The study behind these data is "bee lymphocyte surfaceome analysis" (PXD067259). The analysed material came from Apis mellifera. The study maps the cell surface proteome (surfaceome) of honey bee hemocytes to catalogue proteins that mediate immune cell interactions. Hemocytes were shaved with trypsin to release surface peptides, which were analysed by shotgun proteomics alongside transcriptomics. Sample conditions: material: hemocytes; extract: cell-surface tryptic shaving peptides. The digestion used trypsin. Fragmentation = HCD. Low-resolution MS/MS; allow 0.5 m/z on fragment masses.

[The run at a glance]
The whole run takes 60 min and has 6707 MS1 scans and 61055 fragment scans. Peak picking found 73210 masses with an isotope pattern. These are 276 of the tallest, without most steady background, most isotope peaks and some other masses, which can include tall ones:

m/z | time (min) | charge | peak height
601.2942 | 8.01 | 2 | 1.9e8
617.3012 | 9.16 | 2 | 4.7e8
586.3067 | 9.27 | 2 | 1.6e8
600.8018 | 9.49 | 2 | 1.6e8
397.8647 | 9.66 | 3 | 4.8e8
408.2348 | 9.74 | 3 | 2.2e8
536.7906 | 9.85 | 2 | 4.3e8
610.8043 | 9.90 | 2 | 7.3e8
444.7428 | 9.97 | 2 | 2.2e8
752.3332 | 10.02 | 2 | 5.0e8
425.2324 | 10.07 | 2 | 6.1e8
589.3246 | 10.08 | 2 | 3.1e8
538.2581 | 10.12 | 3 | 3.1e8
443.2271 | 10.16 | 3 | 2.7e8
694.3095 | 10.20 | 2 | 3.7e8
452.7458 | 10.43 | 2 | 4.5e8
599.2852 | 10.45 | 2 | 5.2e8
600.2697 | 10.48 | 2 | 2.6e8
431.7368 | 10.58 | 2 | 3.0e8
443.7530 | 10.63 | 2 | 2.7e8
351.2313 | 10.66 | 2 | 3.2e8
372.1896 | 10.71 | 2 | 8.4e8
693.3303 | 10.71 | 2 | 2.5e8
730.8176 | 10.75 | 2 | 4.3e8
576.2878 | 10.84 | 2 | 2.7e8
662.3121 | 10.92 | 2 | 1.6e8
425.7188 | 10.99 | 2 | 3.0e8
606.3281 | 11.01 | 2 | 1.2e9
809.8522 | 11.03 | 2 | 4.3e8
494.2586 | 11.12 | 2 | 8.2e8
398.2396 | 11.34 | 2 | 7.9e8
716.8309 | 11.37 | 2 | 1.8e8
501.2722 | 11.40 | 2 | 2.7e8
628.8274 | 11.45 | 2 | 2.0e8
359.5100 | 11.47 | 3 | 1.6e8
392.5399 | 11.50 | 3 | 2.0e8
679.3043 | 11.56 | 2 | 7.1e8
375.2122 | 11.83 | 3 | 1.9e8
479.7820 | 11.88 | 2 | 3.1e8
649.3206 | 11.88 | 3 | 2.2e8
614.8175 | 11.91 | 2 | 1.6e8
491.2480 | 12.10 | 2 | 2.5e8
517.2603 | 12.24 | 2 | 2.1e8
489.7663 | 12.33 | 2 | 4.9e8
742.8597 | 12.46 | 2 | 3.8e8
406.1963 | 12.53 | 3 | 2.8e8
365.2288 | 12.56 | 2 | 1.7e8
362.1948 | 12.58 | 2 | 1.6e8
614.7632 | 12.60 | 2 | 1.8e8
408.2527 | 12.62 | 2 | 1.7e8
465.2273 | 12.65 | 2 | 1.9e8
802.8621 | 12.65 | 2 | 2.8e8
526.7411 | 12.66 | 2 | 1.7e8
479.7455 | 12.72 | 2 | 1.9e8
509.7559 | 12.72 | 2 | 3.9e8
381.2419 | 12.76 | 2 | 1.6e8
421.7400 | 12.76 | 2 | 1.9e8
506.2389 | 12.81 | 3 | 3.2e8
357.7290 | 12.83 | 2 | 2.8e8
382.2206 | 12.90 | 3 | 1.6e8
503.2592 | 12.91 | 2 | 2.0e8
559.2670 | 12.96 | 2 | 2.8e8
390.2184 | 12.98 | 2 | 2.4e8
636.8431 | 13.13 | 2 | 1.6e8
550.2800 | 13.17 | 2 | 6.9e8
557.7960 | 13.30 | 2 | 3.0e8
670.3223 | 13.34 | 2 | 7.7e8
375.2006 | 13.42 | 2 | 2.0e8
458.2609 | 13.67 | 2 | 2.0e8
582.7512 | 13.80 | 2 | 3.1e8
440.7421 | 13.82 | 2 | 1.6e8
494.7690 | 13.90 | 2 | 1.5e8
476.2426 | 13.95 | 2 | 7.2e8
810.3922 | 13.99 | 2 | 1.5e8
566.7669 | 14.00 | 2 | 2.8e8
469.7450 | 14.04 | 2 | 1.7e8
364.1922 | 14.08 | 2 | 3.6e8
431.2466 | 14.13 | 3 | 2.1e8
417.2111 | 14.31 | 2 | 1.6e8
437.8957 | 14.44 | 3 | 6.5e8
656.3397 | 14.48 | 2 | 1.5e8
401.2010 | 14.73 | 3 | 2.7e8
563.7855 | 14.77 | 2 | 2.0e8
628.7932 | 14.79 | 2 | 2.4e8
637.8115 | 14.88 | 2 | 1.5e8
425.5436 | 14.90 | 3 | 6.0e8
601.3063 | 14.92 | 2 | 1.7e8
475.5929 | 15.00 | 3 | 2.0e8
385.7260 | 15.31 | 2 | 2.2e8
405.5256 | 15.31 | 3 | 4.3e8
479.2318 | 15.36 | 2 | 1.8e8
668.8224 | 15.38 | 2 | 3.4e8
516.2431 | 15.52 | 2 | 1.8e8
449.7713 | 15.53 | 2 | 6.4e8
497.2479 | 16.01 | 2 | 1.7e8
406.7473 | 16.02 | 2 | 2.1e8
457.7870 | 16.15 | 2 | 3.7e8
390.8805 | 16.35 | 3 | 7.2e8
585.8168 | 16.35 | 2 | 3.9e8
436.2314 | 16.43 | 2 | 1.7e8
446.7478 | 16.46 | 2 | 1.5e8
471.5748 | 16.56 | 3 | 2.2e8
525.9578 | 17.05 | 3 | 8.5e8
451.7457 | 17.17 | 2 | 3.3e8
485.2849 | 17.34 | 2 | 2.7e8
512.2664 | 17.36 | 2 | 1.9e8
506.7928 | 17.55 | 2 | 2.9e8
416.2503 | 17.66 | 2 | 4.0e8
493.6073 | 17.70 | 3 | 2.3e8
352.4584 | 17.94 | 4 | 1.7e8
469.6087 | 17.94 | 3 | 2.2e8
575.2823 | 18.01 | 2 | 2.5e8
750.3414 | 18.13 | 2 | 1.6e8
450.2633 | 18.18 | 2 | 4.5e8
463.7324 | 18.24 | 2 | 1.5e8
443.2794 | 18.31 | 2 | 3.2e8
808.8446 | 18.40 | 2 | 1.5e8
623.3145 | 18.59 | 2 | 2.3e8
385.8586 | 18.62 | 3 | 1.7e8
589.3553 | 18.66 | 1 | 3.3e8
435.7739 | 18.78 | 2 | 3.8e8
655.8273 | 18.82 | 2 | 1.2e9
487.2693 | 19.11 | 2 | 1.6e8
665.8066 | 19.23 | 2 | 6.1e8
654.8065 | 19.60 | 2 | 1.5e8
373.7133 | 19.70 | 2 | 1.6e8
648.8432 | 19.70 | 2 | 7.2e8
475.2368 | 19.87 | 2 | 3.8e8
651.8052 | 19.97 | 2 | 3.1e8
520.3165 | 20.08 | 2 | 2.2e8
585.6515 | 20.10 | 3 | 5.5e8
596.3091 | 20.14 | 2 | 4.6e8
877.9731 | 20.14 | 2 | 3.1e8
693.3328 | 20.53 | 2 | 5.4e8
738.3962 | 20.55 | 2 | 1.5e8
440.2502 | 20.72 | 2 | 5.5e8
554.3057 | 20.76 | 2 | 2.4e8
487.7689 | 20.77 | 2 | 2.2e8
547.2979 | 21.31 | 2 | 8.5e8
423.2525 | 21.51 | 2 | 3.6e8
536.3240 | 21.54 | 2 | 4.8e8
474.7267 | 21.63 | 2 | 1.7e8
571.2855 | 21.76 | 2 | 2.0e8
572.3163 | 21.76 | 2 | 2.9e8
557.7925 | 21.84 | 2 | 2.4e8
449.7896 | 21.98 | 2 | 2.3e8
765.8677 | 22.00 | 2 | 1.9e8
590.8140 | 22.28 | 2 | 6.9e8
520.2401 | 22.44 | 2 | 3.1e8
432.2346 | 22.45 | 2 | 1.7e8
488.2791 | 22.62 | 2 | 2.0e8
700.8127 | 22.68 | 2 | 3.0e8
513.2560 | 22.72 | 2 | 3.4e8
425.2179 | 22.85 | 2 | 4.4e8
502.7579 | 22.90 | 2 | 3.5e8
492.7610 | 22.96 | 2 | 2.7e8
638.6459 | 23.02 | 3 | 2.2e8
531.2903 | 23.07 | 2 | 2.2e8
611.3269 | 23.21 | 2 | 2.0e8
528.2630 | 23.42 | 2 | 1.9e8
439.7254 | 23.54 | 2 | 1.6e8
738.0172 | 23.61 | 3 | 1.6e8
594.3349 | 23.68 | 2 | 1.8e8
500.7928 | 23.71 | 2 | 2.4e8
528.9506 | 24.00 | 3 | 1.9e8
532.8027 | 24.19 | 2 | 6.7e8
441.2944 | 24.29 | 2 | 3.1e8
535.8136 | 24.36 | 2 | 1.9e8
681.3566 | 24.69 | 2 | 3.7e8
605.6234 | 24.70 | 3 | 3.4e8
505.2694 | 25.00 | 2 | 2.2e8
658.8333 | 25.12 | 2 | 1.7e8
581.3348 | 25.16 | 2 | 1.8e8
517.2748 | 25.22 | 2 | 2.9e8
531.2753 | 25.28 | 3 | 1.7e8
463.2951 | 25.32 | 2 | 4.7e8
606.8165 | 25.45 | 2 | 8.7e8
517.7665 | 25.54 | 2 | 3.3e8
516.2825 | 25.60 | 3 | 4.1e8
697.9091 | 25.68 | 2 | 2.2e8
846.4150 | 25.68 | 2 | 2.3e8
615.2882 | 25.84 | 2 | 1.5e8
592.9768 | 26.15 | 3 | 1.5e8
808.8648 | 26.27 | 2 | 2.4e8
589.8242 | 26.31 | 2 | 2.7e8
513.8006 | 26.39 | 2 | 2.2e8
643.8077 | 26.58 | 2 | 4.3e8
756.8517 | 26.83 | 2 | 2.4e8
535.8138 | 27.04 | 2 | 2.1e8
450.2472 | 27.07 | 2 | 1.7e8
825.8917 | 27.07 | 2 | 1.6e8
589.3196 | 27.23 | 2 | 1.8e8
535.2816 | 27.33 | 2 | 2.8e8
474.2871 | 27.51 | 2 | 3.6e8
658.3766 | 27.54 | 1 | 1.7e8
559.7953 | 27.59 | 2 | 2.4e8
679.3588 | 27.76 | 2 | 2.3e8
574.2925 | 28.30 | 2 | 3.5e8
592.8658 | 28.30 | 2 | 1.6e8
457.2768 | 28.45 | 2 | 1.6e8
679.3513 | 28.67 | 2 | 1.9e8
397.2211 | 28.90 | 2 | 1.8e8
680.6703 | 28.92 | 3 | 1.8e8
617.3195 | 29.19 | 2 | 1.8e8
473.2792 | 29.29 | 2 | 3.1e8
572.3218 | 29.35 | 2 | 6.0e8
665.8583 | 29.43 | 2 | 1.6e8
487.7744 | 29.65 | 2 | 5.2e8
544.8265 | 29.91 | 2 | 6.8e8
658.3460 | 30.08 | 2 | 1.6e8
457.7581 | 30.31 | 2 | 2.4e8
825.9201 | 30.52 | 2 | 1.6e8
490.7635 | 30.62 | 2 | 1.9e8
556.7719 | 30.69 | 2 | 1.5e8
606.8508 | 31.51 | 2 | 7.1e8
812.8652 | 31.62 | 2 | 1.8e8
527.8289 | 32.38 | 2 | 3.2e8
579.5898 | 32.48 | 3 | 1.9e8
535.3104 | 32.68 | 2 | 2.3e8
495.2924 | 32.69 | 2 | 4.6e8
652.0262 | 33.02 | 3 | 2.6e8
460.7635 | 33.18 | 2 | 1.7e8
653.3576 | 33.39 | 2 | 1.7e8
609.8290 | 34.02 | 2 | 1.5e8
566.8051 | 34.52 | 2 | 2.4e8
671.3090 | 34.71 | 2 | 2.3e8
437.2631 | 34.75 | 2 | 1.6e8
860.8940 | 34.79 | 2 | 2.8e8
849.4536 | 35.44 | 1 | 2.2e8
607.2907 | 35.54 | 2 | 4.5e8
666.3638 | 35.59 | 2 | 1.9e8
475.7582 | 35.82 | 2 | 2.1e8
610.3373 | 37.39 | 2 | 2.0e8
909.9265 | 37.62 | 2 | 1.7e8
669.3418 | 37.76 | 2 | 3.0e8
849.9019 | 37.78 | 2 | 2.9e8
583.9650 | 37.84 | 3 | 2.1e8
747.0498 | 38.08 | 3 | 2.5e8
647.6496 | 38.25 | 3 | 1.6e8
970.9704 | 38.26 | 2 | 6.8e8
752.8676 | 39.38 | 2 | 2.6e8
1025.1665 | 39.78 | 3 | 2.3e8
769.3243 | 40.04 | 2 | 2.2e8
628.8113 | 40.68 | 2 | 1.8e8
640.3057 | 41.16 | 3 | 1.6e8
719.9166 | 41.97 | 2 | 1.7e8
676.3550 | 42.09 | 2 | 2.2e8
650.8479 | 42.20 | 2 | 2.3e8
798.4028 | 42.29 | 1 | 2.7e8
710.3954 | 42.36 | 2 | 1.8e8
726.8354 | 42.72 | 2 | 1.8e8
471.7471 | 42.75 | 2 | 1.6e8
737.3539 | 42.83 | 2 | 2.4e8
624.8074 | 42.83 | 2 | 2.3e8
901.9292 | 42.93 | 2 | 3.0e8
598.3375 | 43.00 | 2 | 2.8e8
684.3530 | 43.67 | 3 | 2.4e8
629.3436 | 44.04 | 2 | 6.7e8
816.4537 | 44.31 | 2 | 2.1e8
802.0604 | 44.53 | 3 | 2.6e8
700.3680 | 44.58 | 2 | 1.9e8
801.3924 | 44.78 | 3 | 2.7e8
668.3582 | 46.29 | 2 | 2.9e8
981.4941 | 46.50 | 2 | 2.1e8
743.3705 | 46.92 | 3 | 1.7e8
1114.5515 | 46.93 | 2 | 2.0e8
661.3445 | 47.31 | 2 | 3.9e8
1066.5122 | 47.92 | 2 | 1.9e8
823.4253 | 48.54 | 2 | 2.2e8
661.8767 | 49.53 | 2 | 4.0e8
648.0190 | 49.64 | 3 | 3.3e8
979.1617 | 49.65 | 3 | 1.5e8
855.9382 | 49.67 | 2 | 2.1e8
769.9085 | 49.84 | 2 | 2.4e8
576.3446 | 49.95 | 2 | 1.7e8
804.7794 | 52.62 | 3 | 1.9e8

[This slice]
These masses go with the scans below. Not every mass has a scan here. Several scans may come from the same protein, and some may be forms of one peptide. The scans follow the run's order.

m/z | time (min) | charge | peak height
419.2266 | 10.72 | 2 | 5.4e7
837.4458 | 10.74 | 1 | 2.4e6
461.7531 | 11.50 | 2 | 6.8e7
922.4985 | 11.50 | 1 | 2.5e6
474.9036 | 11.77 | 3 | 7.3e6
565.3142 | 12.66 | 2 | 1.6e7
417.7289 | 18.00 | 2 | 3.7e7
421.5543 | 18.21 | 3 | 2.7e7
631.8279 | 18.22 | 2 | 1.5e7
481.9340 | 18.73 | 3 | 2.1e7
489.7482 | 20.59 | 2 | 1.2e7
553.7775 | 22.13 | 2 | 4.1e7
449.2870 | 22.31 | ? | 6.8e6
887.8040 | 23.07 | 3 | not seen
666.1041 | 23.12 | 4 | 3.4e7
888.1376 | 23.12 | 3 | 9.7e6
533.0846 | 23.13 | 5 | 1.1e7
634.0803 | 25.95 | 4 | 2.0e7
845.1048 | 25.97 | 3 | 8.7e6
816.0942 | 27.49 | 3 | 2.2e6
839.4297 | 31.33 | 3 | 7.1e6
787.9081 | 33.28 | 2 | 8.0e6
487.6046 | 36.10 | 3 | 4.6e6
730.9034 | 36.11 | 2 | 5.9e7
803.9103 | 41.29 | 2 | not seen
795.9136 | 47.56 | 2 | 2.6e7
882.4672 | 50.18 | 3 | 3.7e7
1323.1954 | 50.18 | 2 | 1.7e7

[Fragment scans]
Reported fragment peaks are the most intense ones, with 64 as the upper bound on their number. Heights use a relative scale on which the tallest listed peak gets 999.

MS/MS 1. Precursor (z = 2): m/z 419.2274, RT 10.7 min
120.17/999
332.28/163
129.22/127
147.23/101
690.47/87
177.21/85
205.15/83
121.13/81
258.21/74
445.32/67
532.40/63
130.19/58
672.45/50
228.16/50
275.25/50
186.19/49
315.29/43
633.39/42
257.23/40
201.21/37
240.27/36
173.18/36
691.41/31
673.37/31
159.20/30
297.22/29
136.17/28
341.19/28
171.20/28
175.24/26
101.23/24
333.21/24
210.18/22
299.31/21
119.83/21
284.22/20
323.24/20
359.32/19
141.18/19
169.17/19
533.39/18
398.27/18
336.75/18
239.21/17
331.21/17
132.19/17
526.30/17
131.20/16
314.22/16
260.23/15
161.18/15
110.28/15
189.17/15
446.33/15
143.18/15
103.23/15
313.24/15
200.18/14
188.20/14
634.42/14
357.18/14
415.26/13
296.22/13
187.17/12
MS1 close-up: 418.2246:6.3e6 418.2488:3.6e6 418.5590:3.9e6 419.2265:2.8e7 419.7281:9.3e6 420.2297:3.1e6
First choice: FGTSLGQK
ID confidence: firm
Fragment ions: 332.28 is y(3), 129.22 is y(1)-H2O, 147.23 is y(1), 690.47 is y(7), 177.21 is a(2), 205.15 is b(2), 445.32 is y(4), 532.40 is y(5), 672.45 is y(7)-H2O, 275.25 is y(2), 315.29 is y(3)-NH3, 633.39 is y(6), 257.23 is y(2)-H2O, 691.41 is b(7), 533.39 is y(5) 13C, 446.33 is y(4) 13C, 634.42 is y(6) 13C

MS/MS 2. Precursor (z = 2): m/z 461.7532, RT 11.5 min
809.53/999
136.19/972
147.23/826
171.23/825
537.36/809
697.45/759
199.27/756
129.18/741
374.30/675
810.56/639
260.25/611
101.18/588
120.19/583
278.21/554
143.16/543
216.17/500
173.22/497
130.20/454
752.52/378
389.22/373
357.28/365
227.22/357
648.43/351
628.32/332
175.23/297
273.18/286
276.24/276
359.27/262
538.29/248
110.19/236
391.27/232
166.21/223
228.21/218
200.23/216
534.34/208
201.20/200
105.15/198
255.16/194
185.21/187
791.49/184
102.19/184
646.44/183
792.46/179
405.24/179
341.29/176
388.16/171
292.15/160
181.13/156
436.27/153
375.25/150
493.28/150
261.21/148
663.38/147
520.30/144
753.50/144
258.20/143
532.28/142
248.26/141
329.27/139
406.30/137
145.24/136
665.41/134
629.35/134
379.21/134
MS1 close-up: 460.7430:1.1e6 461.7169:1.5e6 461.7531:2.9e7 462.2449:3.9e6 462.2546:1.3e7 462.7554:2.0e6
First choice: LGSQYNLK
ID confidence: firm
Fragment ions: 809.53 is y(7), 136.19 is imm(Y), 147.23 is y(1), 171.23 is b(2), 537.36 is y(4), 129.18 is y(1)-H2O, 374.30 is y(3), 810.56 is y(7) 13C, 260.25 is y(2), 143.16 is a(2), 752.52 is y(6), 538.29 is y(4) 13C, 791.49 is y(7)-H2O, 646.44 is b(6)-NH3, 375.25 is y(3) 13C, 663.38 is b(6), 753.50 is y(6) 13C, 258.20 is b(3), 532.28 is b(5)-NH3, 665.41 is y(5)

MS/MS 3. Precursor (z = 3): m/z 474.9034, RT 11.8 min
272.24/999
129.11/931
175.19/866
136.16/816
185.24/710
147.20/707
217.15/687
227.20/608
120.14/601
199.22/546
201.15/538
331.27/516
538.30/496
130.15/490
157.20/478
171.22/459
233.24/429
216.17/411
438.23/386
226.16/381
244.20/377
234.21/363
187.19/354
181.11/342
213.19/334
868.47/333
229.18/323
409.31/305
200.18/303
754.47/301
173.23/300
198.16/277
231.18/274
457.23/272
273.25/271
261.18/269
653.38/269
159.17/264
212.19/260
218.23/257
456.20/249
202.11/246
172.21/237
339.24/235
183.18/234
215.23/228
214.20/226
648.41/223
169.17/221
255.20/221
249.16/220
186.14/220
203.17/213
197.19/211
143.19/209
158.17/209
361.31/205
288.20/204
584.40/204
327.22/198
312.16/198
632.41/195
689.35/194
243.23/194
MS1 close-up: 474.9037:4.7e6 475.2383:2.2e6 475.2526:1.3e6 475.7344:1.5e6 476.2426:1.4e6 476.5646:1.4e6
First choice: QDIVVNTDEHPR
ID confidence: firm
Fragment ions: 272.24 is y(2), 175.19 is y(1), 538.30 is y(4), 157.20 is y(1)-H2O, 216.17 is a(2), 244.20 is b(2), 868.47 is y(7), 409.31 is y(3), 754.47 is y(6), 653.38 is y(5), 456.20 is b(4), 339.24 is b(3)-H2O, 255.20 is y(2)-NH3

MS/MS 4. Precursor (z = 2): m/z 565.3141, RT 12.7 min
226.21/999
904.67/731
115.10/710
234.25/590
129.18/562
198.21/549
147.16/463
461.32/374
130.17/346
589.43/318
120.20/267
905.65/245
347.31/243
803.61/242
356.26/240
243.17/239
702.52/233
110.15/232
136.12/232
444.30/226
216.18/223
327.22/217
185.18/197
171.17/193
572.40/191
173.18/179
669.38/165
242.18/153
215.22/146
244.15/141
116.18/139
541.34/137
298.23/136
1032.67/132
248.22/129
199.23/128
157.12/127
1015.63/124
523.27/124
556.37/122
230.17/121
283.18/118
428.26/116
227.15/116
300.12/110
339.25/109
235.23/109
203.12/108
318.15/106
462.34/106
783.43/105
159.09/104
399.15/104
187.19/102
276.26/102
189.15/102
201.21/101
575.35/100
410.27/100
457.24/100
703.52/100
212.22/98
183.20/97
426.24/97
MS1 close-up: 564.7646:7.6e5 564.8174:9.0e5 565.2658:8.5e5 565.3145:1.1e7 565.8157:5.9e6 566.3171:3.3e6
First choice: PQTTLQNLSK
ID confidence: firm
Fragment ions: 226.21 is b(2), 904.67 is y(8), 234.25 is y(2), 129.18 is y(1)-H2O, 198.21 is a(2), 147.16 is y(1), 461.32 is y(4), 589.43 is y(5), 905.65 is y(8) 13C, 347.31 is y(3), 803.61 is y(7), 702.52 is y(6), 216.18 is y(2)-H2O, 327.22 is b(3), 572.40 is y(5)-NH3, 669.38 is b(6), 541.34 is b(5), 1032.67 is y(9), 1015.63 is y(9)-NH3, 556.37 is p-H2O^2, 428.26 is b(4), 462.34 is y(4) 13C, 783.43 is b(7), 410.27 is b(4)-H2O, 703.52 is y(6) 13C

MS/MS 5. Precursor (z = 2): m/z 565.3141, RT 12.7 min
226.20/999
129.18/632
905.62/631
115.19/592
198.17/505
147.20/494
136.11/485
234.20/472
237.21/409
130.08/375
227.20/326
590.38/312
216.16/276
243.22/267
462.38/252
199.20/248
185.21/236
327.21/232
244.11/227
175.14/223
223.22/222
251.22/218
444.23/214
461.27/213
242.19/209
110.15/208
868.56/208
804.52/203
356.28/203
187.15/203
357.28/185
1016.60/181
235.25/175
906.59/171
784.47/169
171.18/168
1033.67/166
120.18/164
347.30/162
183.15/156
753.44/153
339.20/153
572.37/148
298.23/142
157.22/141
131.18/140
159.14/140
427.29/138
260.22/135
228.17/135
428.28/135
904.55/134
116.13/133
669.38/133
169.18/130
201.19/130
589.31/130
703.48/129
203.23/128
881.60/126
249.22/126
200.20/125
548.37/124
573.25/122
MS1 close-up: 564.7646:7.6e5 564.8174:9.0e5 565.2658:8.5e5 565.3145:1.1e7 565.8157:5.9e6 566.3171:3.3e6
The same precursor as scan 4 and at about the same time. Recurring here: that scan's b(4), b(6), y(1), y(2), y(3), y(4), y(5) and y(8).
First choice: PQTTLQNLSK
ID confidence: firm
Fragment ions: 226.20 is b(2), 129.18 is y(1)-H2O, 198.17 is a(2), 147.20 is y(1), 234.20 is y(2), 216.16 is y(2)-H2O, 327.21 is b(3), 461.27 is y(4), 868.56 is a(8), 347.30 is y(3), 572.37 is y(5)-NH3, 428.28 is b(4), 904.55 is y(8), 669.38 is b(6), 589.31 is y(5)

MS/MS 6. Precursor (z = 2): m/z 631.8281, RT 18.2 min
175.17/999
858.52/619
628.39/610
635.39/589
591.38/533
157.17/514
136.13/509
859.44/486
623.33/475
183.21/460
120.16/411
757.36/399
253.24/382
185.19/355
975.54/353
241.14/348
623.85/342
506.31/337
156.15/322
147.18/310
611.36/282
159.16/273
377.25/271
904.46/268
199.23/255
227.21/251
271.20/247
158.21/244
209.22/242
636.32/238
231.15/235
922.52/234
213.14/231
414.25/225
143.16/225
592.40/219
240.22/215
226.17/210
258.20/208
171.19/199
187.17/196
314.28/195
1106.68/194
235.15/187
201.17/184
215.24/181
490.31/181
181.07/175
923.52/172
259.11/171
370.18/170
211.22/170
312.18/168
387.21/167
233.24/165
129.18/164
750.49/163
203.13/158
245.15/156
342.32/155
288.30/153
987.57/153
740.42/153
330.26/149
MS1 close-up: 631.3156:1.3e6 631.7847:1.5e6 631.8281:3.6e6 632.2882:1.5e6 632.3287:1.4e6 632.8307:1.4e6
First choice: RQEVDEFALR
ID confidence: firm
Fragment ions: 175.17 is y(1), 628.39 is b(5), 635.39 is y(5), 157.17 is y(1)-H2O, 120.16 is imm(F), 757.36 is b(6), 975.54 is b(8), 506.31 is y(4), 611.36 is b(5)-NH3, 904.46 is b(7), 271.20 is y(2)-NH3, 636.32 is y(5) 13C, 414.25 is b(3), 1106.68 is y(9), 129.18 is a(1), 750.49 is y(6), 288.30 is y(2), 740.42 is b(6)-NH3

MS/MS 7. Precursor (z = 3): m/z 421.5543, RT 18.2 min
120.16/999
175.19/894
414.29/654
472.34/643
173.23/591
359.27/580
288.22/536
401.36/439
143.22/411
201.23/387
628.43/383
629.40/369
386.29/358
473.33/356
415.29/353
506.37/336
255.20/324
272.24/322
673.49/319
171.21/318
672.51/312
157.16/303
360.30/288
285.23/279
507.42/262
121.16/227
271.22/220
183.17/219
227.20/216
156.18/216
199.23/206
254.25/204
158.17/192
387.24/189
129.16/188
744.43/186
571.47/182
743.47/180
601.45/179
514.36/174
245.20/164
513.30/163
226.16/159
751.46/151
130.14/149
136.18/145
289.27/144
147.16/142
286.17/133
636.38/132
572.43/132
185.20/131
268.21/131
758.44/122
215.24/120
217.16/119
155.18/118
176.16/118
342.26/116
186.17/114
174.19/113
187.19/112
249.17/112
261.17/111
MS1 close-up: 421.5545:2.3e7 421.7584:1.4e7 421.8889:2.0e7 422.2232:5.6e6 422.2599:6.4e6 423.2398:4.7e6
The same neutral mass as scan 6, at another charge and at about the same time. Shared peaks include scan 6's b(3), b(5), y(1), y(2) and y(4).
First choice: RQEVDEFALR
ID confidence: firm
Fragment ions: 120.16 is imm(F), 175.19 is y(1), 414.29 is b(3), 359.27 is y(3), 288.22 is y(2), 143.22 is b(2)^2, 628.43 is b(5), 386.29 is a(3), 506.37 is y(4), 157.16 is y(1)-H2O, 285.23 is b(2), 271.22 is y(2)-NH3, 129.16 is a(1), 513.30 is b(4), 268.21 is b(2)-NH3, 342.26 is y(3)-NH3

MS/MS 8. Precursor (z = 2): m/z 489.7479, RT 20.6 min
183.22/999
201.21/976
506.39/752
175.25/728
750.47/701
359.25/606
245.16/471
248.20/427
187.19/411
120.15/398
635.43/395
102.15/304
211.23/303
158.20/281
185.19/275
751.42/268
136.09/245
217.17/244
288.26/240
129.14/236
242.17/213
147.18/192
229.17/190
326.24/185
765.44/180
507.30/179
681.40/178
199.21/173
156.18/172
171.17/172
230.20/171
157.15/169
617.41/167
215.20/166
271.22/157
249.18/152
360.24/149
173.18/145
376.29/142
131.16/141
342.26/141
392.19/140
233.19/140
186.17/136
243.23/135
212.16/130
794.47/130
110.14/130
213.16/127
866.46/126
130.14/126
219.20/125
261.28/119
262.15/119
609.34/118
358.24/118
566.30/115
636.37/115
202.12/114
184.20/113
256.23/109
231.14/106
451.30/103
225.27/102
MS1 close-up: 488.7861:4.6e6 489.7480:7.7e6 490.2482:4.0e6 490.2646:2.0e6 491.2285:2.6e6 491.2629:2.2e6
Compared with scan 7, this peptide measures about 284.16 Da lighter. The peaks in common include scan 7's y(1), y(2), y(3) and y(4). Shifted by that mass: scan 7's b(4) to 229.17 (b(2) here).
First choice: EVDEFALR
ID confidence: firm
Fragment ions: 201.21 is a(2), 506.39 is y(4), 175.25 is y(1), 750.47 is y(6), 359.25 is y(3), 120.15 is imm(F), 635.43 is y(5), 102.15 is a(1), 211.23 is b(2)-H2O, 158.20 is y(1)-NH3, 751.42 is y(6) 13C, 288.26 is y(2), 229.17 is b(2), 326.24 is b(3)-H2O, 507.30 is y(4) 13C, 617.41 is y(5)-H2O, 271.22 is y(2)-NH3, 360.24 is y(3) 13C, 342.26 is y(3)-NH3, 636.37 is y(5) 13C

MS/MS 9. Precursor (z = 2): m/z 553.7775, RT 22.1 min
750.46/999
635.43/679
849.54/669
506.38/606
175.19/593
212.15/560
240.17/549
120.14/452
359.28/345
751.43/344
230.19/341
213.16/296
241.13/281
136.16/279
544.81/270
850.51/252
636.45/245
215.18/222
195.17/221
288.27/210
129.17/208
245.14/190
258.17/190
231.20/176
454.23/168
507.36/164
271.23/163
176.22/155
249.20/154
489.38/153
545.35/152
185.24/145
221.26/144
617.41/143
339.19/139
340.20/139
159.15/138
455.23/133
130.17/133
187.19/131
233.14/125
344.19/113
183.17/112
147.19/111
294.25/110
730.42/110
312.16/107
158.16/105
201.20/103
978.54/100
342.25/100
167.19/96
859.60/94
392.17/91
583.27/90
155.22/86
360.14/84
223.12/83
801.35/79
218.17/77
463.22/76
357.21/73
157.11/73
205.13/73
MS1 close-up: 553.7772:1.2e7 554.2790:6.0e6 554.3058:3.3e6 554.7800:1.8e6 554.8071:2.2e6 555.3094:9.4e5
Against scan 8, the neutral mass is about 128.06 Da heavier. Shared peaks include that scan's y(1), y(2), y(3), y(4), y(5) and y(6). Moved by the same mass: that scan's b(2) to 357.21 (b(3) here).
First choice: QEVDEFALR
ID confidence: firm
Fragment ions: 750.46 is y(6), 635.43 is y(5), 849.54 is y(7), 506.38 is y(4), 175.19 is y(1), 240.17 is b(2)-H2O, 120.14 is imm(F), 359.28 is y(3), 751.43 is y(6) 13C, 230.19 is a(2), 544.81 is p-H2O^2, 850.51 is y(7) 13C, 636.45 is y(5) 13C, 288.27 is y(2), 258.17 is b(2), 454.23 is b(4)-H2O, 507.36 is y(4) 13C, 271.23 is y(2)-NH3, 489.38 is y(4)-NH3, 617.41 is y(5)-H2O, 339.19 is b(3)-H2O, 730.42 is b(6)-H2O, 158.16 is y(1)-NH3, 978.54 is y(8), 342.25 is y(3)-NH3, 583.27 is b(5)-H2O, 360.14 is y(3) 13C, 801.35 is b(7)-H2O, 357.21 is b(3), 157.11 is y(1)-H2O

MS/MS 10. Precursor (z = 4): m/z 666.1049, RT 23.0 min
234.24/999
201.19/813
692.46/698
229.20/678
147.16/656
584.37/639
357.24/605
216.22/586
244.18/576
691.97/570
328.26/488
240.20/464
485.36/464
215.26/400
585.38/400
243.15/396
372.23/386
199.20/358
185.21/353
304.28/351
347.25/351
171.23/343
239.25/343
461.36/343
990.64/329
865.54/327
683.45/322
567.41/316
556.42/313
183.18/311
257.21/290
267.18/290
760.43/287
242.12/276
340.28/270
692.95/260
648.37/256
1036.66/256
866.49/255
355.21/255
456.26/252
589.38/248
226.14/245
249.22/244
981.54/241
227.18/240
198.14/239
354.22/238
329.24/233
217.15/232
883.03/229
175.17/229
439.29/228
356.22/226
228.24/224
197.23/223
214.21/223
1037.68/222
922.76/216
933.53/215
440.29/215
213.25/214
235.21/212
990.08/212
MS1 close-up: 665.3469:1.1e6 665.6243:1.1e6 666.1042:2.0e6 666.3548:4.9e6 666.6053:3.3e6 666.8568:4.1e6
Compared with scan 4, the neutral mass is about 1531.78 Da heavier. The peaks in common include scan 4's y(1), y(2), y(3), y(4) and y(5).
First choice: KQDIVVNTDEHPRPQTTLQNLSK
ID confidence: firm
Fragment ions: 234.24 is y(2), 229.20 is a(2), 147.16 is y(1), 584.37 is b(5), 691.97 is y(12)^2, 240.20 is b(2)-NH3, 485.36 is b(4), 243.15 is b(4)^2, 372.23 is b(3), 347.25 is y(3), 461.36 is y(4), 683.45 is b(6), 257.21 is b(2), 760.43 is y(13)^2, 355.21 is b(3)-NH3, 589.38 is y(5), 354.22 is b(3)-H2O, 990.08 is y(17)^2

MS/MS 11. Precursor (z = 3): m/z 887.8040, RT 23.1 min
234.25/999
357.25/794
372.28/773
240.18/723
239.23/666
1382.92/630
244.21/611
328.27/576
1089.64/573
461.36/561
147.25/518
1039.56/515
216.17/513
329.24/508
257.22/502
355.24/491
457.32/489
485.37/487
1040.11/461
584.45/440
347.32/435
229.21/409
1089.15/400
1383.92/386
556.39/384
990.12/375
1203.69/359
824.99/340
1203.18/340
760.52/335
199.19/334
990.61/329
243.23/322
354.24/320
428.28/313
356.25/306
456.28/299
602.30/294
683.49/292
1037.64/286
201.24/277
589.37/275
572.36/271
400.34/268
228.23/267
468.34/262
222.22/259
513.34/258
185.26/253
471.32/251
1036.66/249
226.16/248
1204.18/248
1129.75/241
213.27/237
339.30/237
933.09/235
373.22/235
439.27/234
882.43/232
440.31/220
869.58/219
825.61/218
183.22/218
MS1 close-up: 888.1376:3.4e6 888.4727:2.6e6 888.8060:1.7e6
Same neutral mass as scan 10, in a different charge state and at about the same time. Shared peaks include scan 10's b(6), y(1), y(2), y(3), y(4), y(5), y(13)^2 and y(17)^2.
First choice: KQDIVVNTDEHPRPQTTLQNLSK
ID confidence: firm
Fragment ions: 234.25 is y(2), 372.28 is b(3), 240.18 is b(2)-NH3, 239.23 is b(2)-H2O, 1382.92 is y(12), 461.36 is y(4), 147.25 is y(1), 1039.56 is y(18)^2, 257.22 is b(2), 355.24 is b(3)-NH3, 485.37 is b(4), 584.45 is b(5), 347.32 is y(3), 229.21 is a(2), 1089.15 is y(19)^2, 1383.92 is y(12) 13C, 990.12 is y(17)^2, 824.99 is y(14)^2, 1203.18 is y(21)^2, 760.52 is y(13)^2, 243.23 is b(4)^2, 354.24 is b(3)-H2O, 683.49 is b(6), 589.37 is y(5), 468.34 is b(4)-NH3, 1129.75 is y(10), 933.09 is y(16)^2, 373.22 is b(3) 13C

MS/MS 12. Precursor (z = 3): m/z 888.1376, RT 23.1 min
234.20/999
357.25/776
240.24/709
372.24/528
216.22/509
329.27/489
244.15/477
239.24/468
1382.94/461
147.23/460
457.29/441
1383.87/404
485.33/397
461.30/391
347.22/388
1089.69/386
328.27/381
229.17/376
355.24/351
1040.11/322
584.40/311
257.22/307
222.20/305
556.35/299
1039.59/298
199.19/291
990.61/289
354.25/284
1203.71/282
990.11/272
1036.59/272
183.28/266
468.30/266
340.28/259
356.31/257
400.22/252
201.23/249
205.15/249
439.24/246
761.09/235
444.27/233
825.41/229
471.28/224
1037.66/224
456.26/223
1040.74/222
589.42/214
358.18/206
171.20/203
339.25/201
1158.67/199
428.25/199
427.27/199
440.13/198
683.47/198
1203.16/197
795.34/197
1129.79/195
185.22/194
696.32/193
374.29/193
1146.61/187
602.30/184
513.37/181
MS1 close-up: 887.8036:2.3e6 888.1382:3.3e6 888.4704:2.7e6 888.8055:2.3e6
First choice: KQDIVVNTDEHPRPQTTLQNLSK isolated at M+1
ID confidence: good
Fragment ions: 234.20 is y(2), 372.24 is b(3), 216.22 is y(2)-H2O, 329.27 is y(3)-H2O, 239.24 is b(2)-H2O, 1382.94 is y(12), 147.23 is y(1), 1383.87 is y(12) 13C, 485.33 is b(4), 461.30 is y(4), 347.22 is y(3), 229.17 is a(2), 355.24 is b(3)-NH3, 584.40 is b(5), 257.22 is b(2), 556.35 is a(5), 1039.59 is y(18)^2, 354.25 is b(3)-H2O, 990.11 is y(17)^2, 468.30 is b(4)-NH3, 444.27 is y(4)-NH3, 825.41 is y(14)^2, 589.42 is y(5), 427.27 is b(11)^3, 683.47 is b(6), 1203.16 is y(21)^2, 1129.79 is y(10)

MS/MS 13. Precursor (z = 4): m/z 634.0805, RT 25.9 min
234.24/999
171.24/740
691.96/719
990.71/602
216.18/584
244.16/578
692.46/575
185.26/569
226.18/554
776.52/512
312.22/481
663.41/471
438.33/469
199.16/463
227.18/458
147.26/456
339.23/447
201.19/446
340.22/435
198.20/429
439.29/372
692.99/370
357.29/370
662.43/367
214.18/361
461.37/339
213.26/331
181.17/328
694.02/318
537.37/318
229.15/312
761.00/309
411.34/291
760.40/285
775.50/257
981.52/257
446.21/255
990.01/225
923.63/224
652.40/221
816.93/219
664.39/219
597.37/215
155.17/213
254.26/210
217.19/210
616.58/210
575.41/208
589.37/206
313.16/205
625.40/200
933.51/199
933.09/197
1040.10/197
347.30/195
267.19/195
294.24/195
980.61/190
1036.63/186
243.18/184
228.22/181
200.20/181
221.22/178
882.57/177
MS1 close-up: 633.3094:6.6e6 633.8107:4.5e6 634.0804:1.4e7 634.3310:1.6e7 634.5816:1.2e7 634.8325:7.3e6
Compared with scan 11, the neutral mass is about 128.10 Da lighter. Shared peaks include scan 11's y(1), y(2), y(3), y(4), y(5), y(13)^2, y(16)^2 and y(17)^2. Moved by the same mass: that scan's b(3) to 244.16 (b(2) here), b(4) to 357.29 (b(3) here).
First choice: QDIVVNTDEHPRPQTTLQNLSK
ID confidence: firm
Fragment ions: 234.24 is y(2), 691.96 is y(12)^2 or b(18)^3, 216.18 is a(2), 244.16 is b(2), 147.26 is y(1), 357.29 is b(3), 461.37 is y(4), 760.40 is y(13)^2, 990.01 is y(17)^2, 652.40 is b(6)-NH3, 589.37 is y(5), 933.09 is y(16)^2, 347.30 is y(3), 882.57 is y(15)^2

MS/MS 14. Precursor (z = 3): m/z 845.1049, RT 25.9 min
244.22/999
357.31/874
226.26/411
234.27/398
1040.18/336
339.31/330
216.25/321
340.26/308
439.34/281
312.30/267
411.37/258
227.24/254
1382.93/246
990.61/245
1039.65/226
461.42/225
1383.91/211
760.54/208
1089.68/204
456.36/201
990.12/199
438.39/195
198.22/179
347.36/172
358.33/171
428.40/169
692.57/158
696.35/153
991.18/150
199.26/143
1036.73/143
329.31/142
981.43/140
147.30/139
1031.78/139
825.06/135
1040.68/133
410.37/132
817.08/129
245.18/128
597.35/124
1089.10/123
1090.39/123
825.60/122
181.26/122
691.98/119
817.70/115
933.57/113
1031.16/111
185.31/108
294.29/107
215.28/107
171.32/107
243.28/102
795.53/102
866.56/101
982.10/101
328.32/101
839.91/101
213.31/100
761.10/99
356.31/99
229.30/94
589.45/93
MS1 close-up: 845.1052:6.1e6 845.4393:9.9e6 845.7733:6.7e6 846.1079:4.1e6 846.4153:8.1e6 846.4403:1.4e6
The same neutral mass as scan 13, in a different charge state and at about the same time. Recurring here: that scan's b(3), y(1), y(2), y(3), y(4), y(5), y(13)^2 and y(17)^2.
First choice: QDIVVNTDEHPRPQTTLQNLSK
ID confidence: firm
Fragment ions: 244.22 is b(2), 357.31 is b(3), 226.26 is b(2)-H2O, 234.27 is y(2), 339.31 is b(3)-H2O, 216.25 is a(2), 439.34 is b(4)-NH3, 1382.93 is y(12), 1039.65 is y(18)^2, 461.42 is y(4), 1383.91 is y(12) 13C, 760.54 is y(13)^2, 456.36 is b(4), 990.12 is y(17)^2, 438.39 is b(4)-H2O, 347.36 is y(3), 358.33 is b(3) 13C, 428.40 is a(4), 329.31 is a(3) or y(3)-H2O, 147.30 is y(1), 825.06 is y(14)^2, 1089.10 is y(19)^2, 691.98 is y(12)^2 or b(18)^3, 589.45 is y(5)

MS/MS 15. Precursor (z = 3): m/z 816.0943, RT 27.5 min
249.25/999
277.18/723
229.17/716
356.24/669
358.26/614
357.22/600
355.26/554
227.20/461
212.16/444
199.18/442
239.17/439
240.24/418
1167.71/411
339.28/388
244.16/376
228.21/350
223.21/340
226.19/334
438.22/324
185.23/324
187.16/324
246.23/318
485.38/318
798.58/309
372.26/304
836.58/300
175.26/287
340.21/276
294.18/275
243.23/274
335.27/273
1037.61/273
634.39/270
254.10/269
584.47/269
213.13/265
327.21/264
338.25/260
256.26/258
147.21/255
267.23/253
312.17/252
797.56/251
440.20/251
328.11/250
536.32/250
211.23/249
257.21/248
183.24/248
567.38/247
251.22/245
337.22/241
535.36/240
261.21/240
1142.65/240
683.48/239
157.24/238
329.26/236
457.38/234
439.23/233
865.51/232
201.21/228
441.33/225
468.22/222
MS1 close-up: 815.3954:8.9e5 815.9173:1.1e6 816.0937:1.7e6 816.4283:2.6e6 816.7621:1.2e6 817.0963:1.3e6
Relative to scan 11, this peptide measures about 215.13 Da lighter. Shared peaks include that scan's b(3), b(4), b(4)^2 and b(6). Moved by the same mass: that scan's y(4) to 246.23 (y(2) here), y(12) to 1167.71 (y(10) here).
First choice: KQDIVVNTDEHPRPQTTLQNL
ID confidence: firm
Fragment ions: 229.17 is a(2), 356.24 is y(3)-H2O, 239.17 is b(2)-H2O, 1167.71 is y(10), 246.23 is y(2), 485.38 is b(4), 372.26 is b(3), 243.23 is b(4)^2, 584.47 is b(5) or y(10)^2, 797.56 is b(7), 567.38 is b(5)-NH3, 1142.65 is b(10), 683.48 is b(6), 457.38 is a(4), 468.22 is b(4)-NH3

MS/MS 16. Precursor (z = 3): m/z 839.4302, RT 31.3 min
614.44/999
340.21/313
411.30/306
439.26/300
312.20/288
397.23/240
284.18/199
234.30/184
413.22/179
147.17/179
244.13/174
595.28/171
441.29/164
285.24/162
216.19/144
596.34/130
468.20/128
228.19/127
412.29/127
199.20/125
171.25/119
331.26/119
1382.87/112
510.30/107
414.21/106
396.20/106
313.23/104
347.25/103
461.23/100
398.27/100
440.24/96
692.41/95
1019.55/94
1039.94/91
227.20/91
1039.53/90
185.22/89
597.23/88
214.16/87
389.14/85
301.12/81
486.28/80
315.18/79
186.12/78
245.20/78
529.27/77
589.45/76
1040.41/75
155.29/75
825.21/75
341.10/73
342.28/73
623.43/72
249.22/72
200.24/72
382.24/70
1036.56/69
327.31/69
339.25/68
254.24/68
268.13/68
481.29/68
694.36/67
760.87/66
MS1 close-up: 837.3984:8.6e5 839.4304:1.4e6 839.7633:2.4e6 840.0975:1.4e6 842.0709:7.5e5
Relative to scan 14, the neutral mass is about 17.02 Da lighter. Shared peaks include that scan's y(1), y(2), y(3), y(4), y(5), y(12), y(14)^2 and y(18)^2. Shifted by that mass: scan 14's b(2) to 227.20, b(3) to 340.21, b(4) to 439.26.
First choice: (pyro)-QDIVVNTDEHPRPQTTLQNLSK
ID confidence: firm
Fragment ions: 340.21 is b(3), 411.30 is a(4), 439.26 is b(4), 312.20 is a(3), 234.30 is y(2), 147.17 is y(1), 216.19 is y(2)-H2O, 199.20 is a(2), 1382.87 is y(12), 510.30 is a(5), 347.25 is y(3), 461.23 is y(4), 440.24 is b(4) 13C, 1019.55 is b(18)-H2O^2, 1039.94 is y(18)^2, 227.20 is b(2), 589.45 is y(5), 825.21 is y(14)^2, 694.36 is b(12)^2

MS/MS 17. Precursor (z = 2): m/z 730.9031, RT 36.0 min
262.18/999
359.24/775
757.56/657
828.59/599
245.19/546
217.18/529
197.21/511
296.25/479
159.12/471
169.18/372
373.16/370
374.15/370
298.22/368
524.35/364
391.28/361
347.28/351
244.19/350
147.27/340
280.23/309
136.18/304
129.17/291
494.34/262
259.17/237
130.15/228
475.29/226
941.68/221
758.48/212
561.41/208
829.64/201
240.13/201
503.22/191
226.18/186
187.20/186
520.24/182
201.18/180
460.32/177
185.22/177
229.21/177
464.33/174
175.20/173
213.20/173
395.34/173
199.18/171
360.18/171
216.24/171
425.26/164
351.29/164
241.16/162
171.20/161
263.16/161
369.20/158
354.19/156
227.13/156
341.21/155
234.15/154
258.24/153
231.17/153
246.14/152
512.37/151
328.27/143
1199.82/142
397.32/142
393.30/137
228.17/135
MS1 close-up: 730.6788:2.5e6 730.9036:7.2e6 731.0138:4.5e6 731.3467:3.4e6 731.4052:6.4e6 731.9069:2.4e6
First choice: FNEEIAPVTITVK
ID confidence: firm
Fragment ions: 262.18 is b(2), 757.56 is y(7), 828.59 is y(8), 245.19 is b(2)-NH3, 373.16 is b(3)-H2O, 374.15 is b(3)-NH3, 391.28 is b(3), 347.28 is y(3), 244.19 is b(2)-H2O, 147.27 is y(1), 129.17 is y(1)-H2O, 941.68 is y(9), 758.48 is y(7) 13C, 561.41 is y(5), 829.64 is y(8) 13C, 503.22 is b(4)-NH3, 520.24 is b(4), 460.32 is y(4), 229.21 is y(2)-NH3, 234.15 is a(2), 1199.82 is y(11)

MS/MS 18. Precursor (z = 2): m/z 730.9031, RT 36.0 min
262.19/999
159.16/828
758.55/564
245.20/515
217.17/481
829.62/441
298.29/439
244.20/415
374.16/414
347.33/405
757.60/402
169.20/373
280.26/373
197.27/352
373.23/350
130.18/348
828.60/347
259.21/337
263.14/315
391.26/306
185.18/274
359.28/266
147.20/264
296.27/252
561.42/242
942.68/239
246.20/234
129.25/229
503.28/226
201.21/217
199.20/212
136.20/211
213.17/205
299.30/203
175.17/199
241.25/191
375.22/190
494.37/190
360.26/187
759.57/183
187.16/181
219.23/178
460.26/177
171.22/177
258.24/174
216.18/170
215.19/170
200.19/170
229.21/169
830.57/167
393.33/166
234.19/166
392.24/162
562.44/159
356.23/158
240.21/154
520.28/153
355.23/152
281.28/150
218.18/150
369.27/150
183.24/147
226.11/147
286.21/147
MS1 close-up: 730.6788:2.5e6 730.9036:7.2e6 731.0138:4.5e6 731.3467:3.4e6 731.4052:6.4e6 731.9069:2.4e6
The same precursor as scan 17 and at about the same time. The peaks in common include scan 17's b(3), b(4), y(1), y(3), y(4), y(5), y(7) and y(8).
First choice: FNEEIAPVTITVK
ID confidence: firm
Fragment ions: 262.19 is b(2), 245.20 is b(2)-NH3, 244.20 is b(2)-H2O, 374.16 is b(3)-NH3, 347.33 is y(3), 757.60 is y(7), 373.23 is b(3)-H2O, 828.60 is y(8), 391.26 is b(3), 147.20 is y(1), 561.42 is y(5), 129.25 is y(1)-H2O, 503.28 is b(4)-NH3, 460.26 is y(4), 229.21 is y(2)-NH3, 234.19 is a(2), 520.28 is b(4)

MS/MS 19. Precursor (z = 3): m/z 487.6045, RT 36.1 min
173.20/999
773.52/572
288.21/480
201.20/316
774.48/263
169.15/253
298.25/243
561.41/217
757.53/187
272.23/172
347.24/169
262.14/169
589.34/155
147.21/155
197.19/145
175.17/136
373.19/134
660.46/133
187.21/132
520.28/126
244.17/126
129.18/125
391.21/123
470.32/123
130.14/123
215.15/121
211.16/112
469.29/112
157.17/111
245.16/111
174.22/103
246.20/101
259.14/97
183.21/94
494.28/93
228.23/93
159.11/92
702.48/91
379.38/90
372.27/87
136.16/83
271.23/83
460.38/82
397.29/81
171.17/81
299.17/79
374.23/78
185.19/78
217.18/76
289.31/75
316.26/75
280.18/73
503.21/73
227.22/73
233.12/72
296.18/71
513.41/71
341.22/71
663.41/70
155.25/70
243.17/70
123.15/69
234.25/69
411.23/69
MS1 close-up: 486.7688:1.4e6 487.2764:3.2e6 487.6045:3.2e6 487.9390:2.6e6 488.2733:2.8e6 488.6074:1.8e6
The same neutral mass as scan 17, at another charge and at about the same time. The peaks in common include scan 17's b(2), b(3), b(4), y(1), y(3), y(4), y(5) and y(7).
First choice: FNEEIAPVTITVK
ID confidence: firm
Fragment ions: 561.41 is y(5), 757.53 is y(7), 347.24 is y(3), 262.14 is b(2), 147.21 is y(1), 373.19 is b(3)-H2O, 660.46 is y(6), 520.28 is b(4), 244.17 is b(2)-H2O, 129.18 is y(1)-H2O, 391.21 is b(3), 246.20 is y(2), 228.23 is y(2)-H2O, 379.38 is y(7)^2, 460.38 is y(4), 503.21 is b(4)-NH3

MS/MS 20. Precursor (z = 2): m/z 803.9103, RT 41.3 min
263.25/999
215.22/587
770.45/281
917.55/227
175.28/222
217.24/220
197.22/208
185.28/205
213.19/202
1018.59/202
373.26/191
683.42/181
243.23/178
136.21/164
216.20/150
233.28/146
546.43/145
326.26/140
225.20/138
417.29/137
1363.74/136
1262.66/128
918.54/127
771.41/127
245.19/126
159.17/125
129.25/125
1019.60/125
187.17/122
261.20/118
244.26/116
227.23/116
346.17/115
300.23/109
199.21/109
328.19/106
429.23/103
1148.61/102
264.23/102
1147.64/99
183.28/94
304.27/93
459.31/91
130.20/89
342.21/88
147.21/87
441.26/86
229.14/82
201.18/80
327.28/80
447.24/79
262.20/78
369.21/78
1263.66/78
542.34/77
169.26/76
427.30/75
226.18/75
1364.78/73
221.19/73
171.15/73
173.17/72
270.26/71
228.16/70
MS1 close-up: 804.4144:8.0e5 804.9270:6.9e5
First choice: IVLTGGVENM(ox)SQVPF
ID confidence: speculative
Other possibilities: KNGEEVIAAGGRYDK [speculative]
Different peptides fit this precursor.
Fragment ions for the leading candidate: 263.25 is y(2), 185.28 is a(2), 213.19 is b(2), 326.26 is b(3), 245.19 is y(2)-H2O, 427.30 is b(4)

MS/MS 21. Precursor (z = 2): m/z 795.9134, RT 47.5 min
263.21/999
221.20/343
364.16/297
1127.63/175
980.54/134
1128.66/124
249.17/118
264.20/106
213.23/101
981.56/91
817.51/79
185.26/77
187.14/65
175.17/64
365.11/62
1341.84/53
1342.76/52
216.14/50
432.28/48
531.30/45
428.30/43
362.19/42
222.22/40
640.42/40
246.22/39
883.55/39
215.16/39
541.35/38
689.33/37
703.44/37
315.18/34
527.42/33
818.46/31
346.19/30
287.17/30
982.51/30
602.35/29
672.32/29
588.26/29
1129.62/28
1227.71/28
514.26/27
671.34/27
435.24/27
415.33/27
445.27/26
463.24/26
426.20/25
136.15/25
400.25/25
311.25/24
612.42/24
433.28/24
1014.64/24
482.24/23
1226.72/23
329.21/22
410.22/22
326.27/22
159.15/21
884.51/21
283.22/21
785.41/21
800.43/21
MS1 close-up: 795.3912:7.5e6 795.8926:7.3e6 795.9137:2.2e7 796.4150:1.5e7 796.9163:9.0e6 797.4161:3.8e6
First choice: IVLTGGVENMSQVPF
ID confidence: firm
Fragment ions: 263.21 is y(2), 213.23 is b(2), 185.26 is a(2), 362.19 is y(3), 640.42 is b(7), 883.55 is b(9), 541.35 is b(6), 612.42 is a(7), 1014.64 is b(10), 326.27 is b(3), 884.51 is b(9) 13C

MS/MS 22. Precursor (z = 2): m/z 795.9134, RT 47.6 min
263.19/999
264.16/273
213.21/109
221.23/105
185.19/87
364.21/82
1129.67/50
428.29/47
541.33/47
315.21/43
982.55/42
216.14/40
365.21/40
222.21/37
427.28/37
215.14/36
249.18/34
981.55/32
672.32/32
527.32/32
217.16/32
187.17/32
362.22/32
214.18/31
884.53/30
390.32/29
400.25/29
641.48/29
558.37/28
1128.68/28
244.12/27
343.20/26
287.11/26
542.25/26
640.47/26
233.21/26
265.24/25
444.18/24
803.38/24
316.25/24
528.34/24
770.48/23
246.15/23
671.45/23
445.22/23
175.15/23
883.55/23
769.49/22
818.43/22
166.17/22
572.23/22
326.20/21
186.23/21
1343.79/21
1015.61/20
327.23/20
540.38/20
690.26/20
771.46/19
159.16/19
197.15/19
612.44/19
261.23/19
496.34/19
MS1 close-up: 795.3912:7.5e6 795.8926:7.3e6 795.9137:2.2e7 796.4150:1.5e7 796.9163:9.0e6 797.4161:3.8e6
The same precursor as scan 21 and at about the same time. The peaks in common include that scan's b(2), b(3), b(6), b(7), b(9), y(2) and y(3).
First choice: IVLTGGVENMSQVPF
ID confidence: firm
Fragment ions: 263.19 is y(2), 213.21 is b(2), 185.19 is a(2), 541.33 is b(6), 427.28 is b(4), 362.22 is y(3), 640.47 is b(7), 246.15 is y(2)-NH3, 883.55 is b(9), 769.49 is b(8), 166.17 is y(1), 326.20 is b(3), 690.26 is y(6)-H2O, 612.44 is a(7)

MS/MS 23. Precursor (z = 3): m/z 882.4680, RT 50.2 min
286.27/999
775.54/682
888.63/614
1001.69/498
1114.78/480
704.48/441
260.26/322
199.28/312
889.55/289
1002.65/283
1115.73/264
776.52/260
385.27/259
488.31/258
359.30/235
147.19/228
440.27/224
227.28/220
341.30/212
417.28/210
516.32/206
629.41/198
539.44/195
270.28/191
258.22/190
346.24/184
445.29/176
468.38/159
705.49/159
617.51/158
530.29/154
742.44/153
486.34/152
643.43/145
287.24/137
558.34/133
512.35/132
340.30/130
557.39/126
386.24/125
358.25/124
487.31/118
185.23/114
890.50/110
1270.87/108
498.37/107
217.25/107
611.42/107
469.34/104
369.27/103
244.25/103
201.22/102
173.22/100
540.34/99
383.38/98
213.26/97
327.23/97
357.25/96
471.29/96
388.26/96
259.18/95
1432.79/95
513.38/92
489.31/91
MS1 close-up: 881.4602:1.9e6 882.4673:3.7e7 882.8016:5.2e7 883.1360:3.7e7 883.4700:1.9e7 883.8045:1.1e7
First choice: DGLVTAGSSSGISDGAGVIILASEEVIK
ID confidence: firm
Fragment ions: 286.27 is b(3), 775.54 is y(7), 888.63 is y(8), 1001.69 is y(9), 1114.78 is y(10), 704.48 is y(6), 260.26 is y(2), 889.55 is y(8) 13C, 1002.65 is y(9) 13C, 1115.73 is y(10) 13C, 776.52 is y(7) 13C, 385.27 is b(4), 488.31 is y(4), 359.30 is y(3), 147.19 is y(1), 341.30 is y(3)-H2O, 539.44 is b(6)-H2O, 258.22 is a(3), 468.38 is b(5)-H2O, 705.49 is y(6) 13C, 617.51 is y(5), 486.34 is b(5), 557.39 is b(6), 1270.87 is y(12), 173.22 is b(2), 357.25 is a(4), 388.26 is y(7)^2, 1432.79 is b(17), 489.31 is y(4) 13C

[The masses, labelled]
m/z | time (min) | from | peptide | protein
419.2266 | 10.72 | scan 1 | FGTSLGQK | 3-ketoacyl-CoA thiolase, mitochondrial (A0A7M7R2I6)
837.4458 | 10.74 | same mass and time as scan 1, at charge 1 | FGTSLGQK | 3-ketoacyl-CoA thiolase, mitochondrial (A0A7M7R2I6)
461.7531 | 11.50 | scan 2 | LGSQYNLK | 3-ketoacyl-CoA thiolase, mitochondrial (A0A7M7R2I6)
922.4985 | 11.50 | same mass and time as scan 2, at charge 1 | LGSQYNLK | 3-ketoacyl-CoA thiolase, mitochondrial (A0A7M7R2I6)
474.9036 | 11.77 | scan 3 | QDIVVNTDEHPR | 3-ketoacyl-CoA thiolase, mitochondrial (A0A7M7R2I6)
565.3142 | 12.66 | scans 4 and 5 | PQTTLQNLSK | 3-ketoacyl-CoA thiolase, mitochondrial (A0A7M7R2I6)
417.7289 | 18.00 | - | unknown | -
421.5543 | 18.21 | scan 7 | RQEVDEFALR | 3-ketoacyl-CoA thiolase, mitochondrial (A0A7M7R2I6)
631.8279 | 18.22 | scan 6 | RQEVDEFALR | 3-ketoacyl-CoA thiolase, mitochondrial (A0A7M7R2I6)
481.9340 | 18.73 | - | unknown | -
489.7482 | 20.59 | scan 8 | EVDEFALR | 3-ketoacyl-CoA thiolase, mitochondrial (A0A7M7R2I6)
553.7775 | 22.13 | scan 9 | QEVDEFALR | 3-ketoacyl-CoA thiolase, mitochondrial (A0A7M7R2I6)
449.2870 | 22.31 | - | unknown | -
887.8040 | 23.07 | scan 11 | KQDIVVNTDEHPRPQTTLQNLSK | 3-ketoacyl-CoA thiolase, mitochondrial (A0A7M7R2I6)
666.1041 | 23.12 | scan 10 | KQDIVVNTDEHPRPQTTLQNLSK | 3-ketoacyl-CoA thiolase, mitochondrial (A0A7M7R2I6)
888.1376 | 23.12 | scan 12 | KQDIVVNTDEHPRPQTTLQNLSK isolated at M+1 | 3-ketoacyl-CoA thiolase, mitochondrial (A0A7M7R2I6)
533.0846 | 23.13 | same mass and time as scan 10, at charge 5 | KQDIVVNTDEHPRPQTTLQNLSK | 3-ketoacyl-CoA thiolase, mitochondrial (A0A7M7R2I6)
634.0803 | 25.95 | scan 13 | QDIVVNTDEHPRPQTTLQNLSK | 3-ketoacyl-CoA thiolase, mitochondrial (A0A7M7R2I6)
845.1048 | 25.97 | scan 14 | QDIVVNTDEHPRPQTTLQNLSK | 3-ketoacyl-CoA thiolase, mitochondrial (A0A7M7R2I6)
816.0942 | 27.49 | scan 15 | KQDIVVNTDEHPRPQTTLQNL | 3-ketoacyl-CoA thiolase, mitochondrial (A0A7M7R2I6)
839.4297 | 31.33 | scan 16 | (pyro)-QDIVVNTDEHPRPQTTLQNLSK | 3-ketoacyl-CoA thiolase, mitochondrial (A0A7M7R2I6)
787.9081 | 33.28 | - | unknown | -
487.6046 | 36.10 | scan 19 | FNEEIAPVTITVK | 3-ketoacyl-CoA thiolase, mitochondrial (A0A7M7R2I6)
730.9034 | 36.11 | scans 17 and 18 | FNEEIAPVTITVK | 3-ketoacyl-CoA thiolase, mitochondrial (A0A7M7R2I6)
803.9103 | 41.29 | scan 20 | IVLTGGVENM(ox)SQVPF (only a guess) | 3-ketoacyl-CoA thiolase, mitochondrial (A0A7M7R2I6), if the peptide is right
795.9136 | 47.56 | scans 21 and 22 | IVLTGGVENMSQVPF | 3-ketoacyl-CoA thiolase, mitochondrial (A0A7M7R2I6)
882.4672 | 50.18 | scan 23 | DGLVTAGSSSGISDGAGVIILASEEVIK | 3-ketoacyl-CoA thiolase, mitochondrial (A0A7M7R2I6)
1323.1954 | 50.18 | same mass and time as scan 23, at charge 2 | DGLVTAGSSSGISDGAGVIILASEEVIK | 3-ketoacyl-CoA thiolase, mitochondrial (A0A7M7R2I6)

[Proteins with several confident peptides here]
- Scans 1, 2, 3, 4, 5, 6, 7, 8, 9, 10, 11, 12, 13, 14, 15, 16, 17, 18, 19, 21, 22 and 23: 13 peptides of 3-ketoacyl-CoA thiolase, mitochondrial (408291, A0A7M7R2I6). These scans cover residues 115-129, 136-143, 170-187, 201-236 and 244-271 of its 399 residues. Scan 20 may belong here too.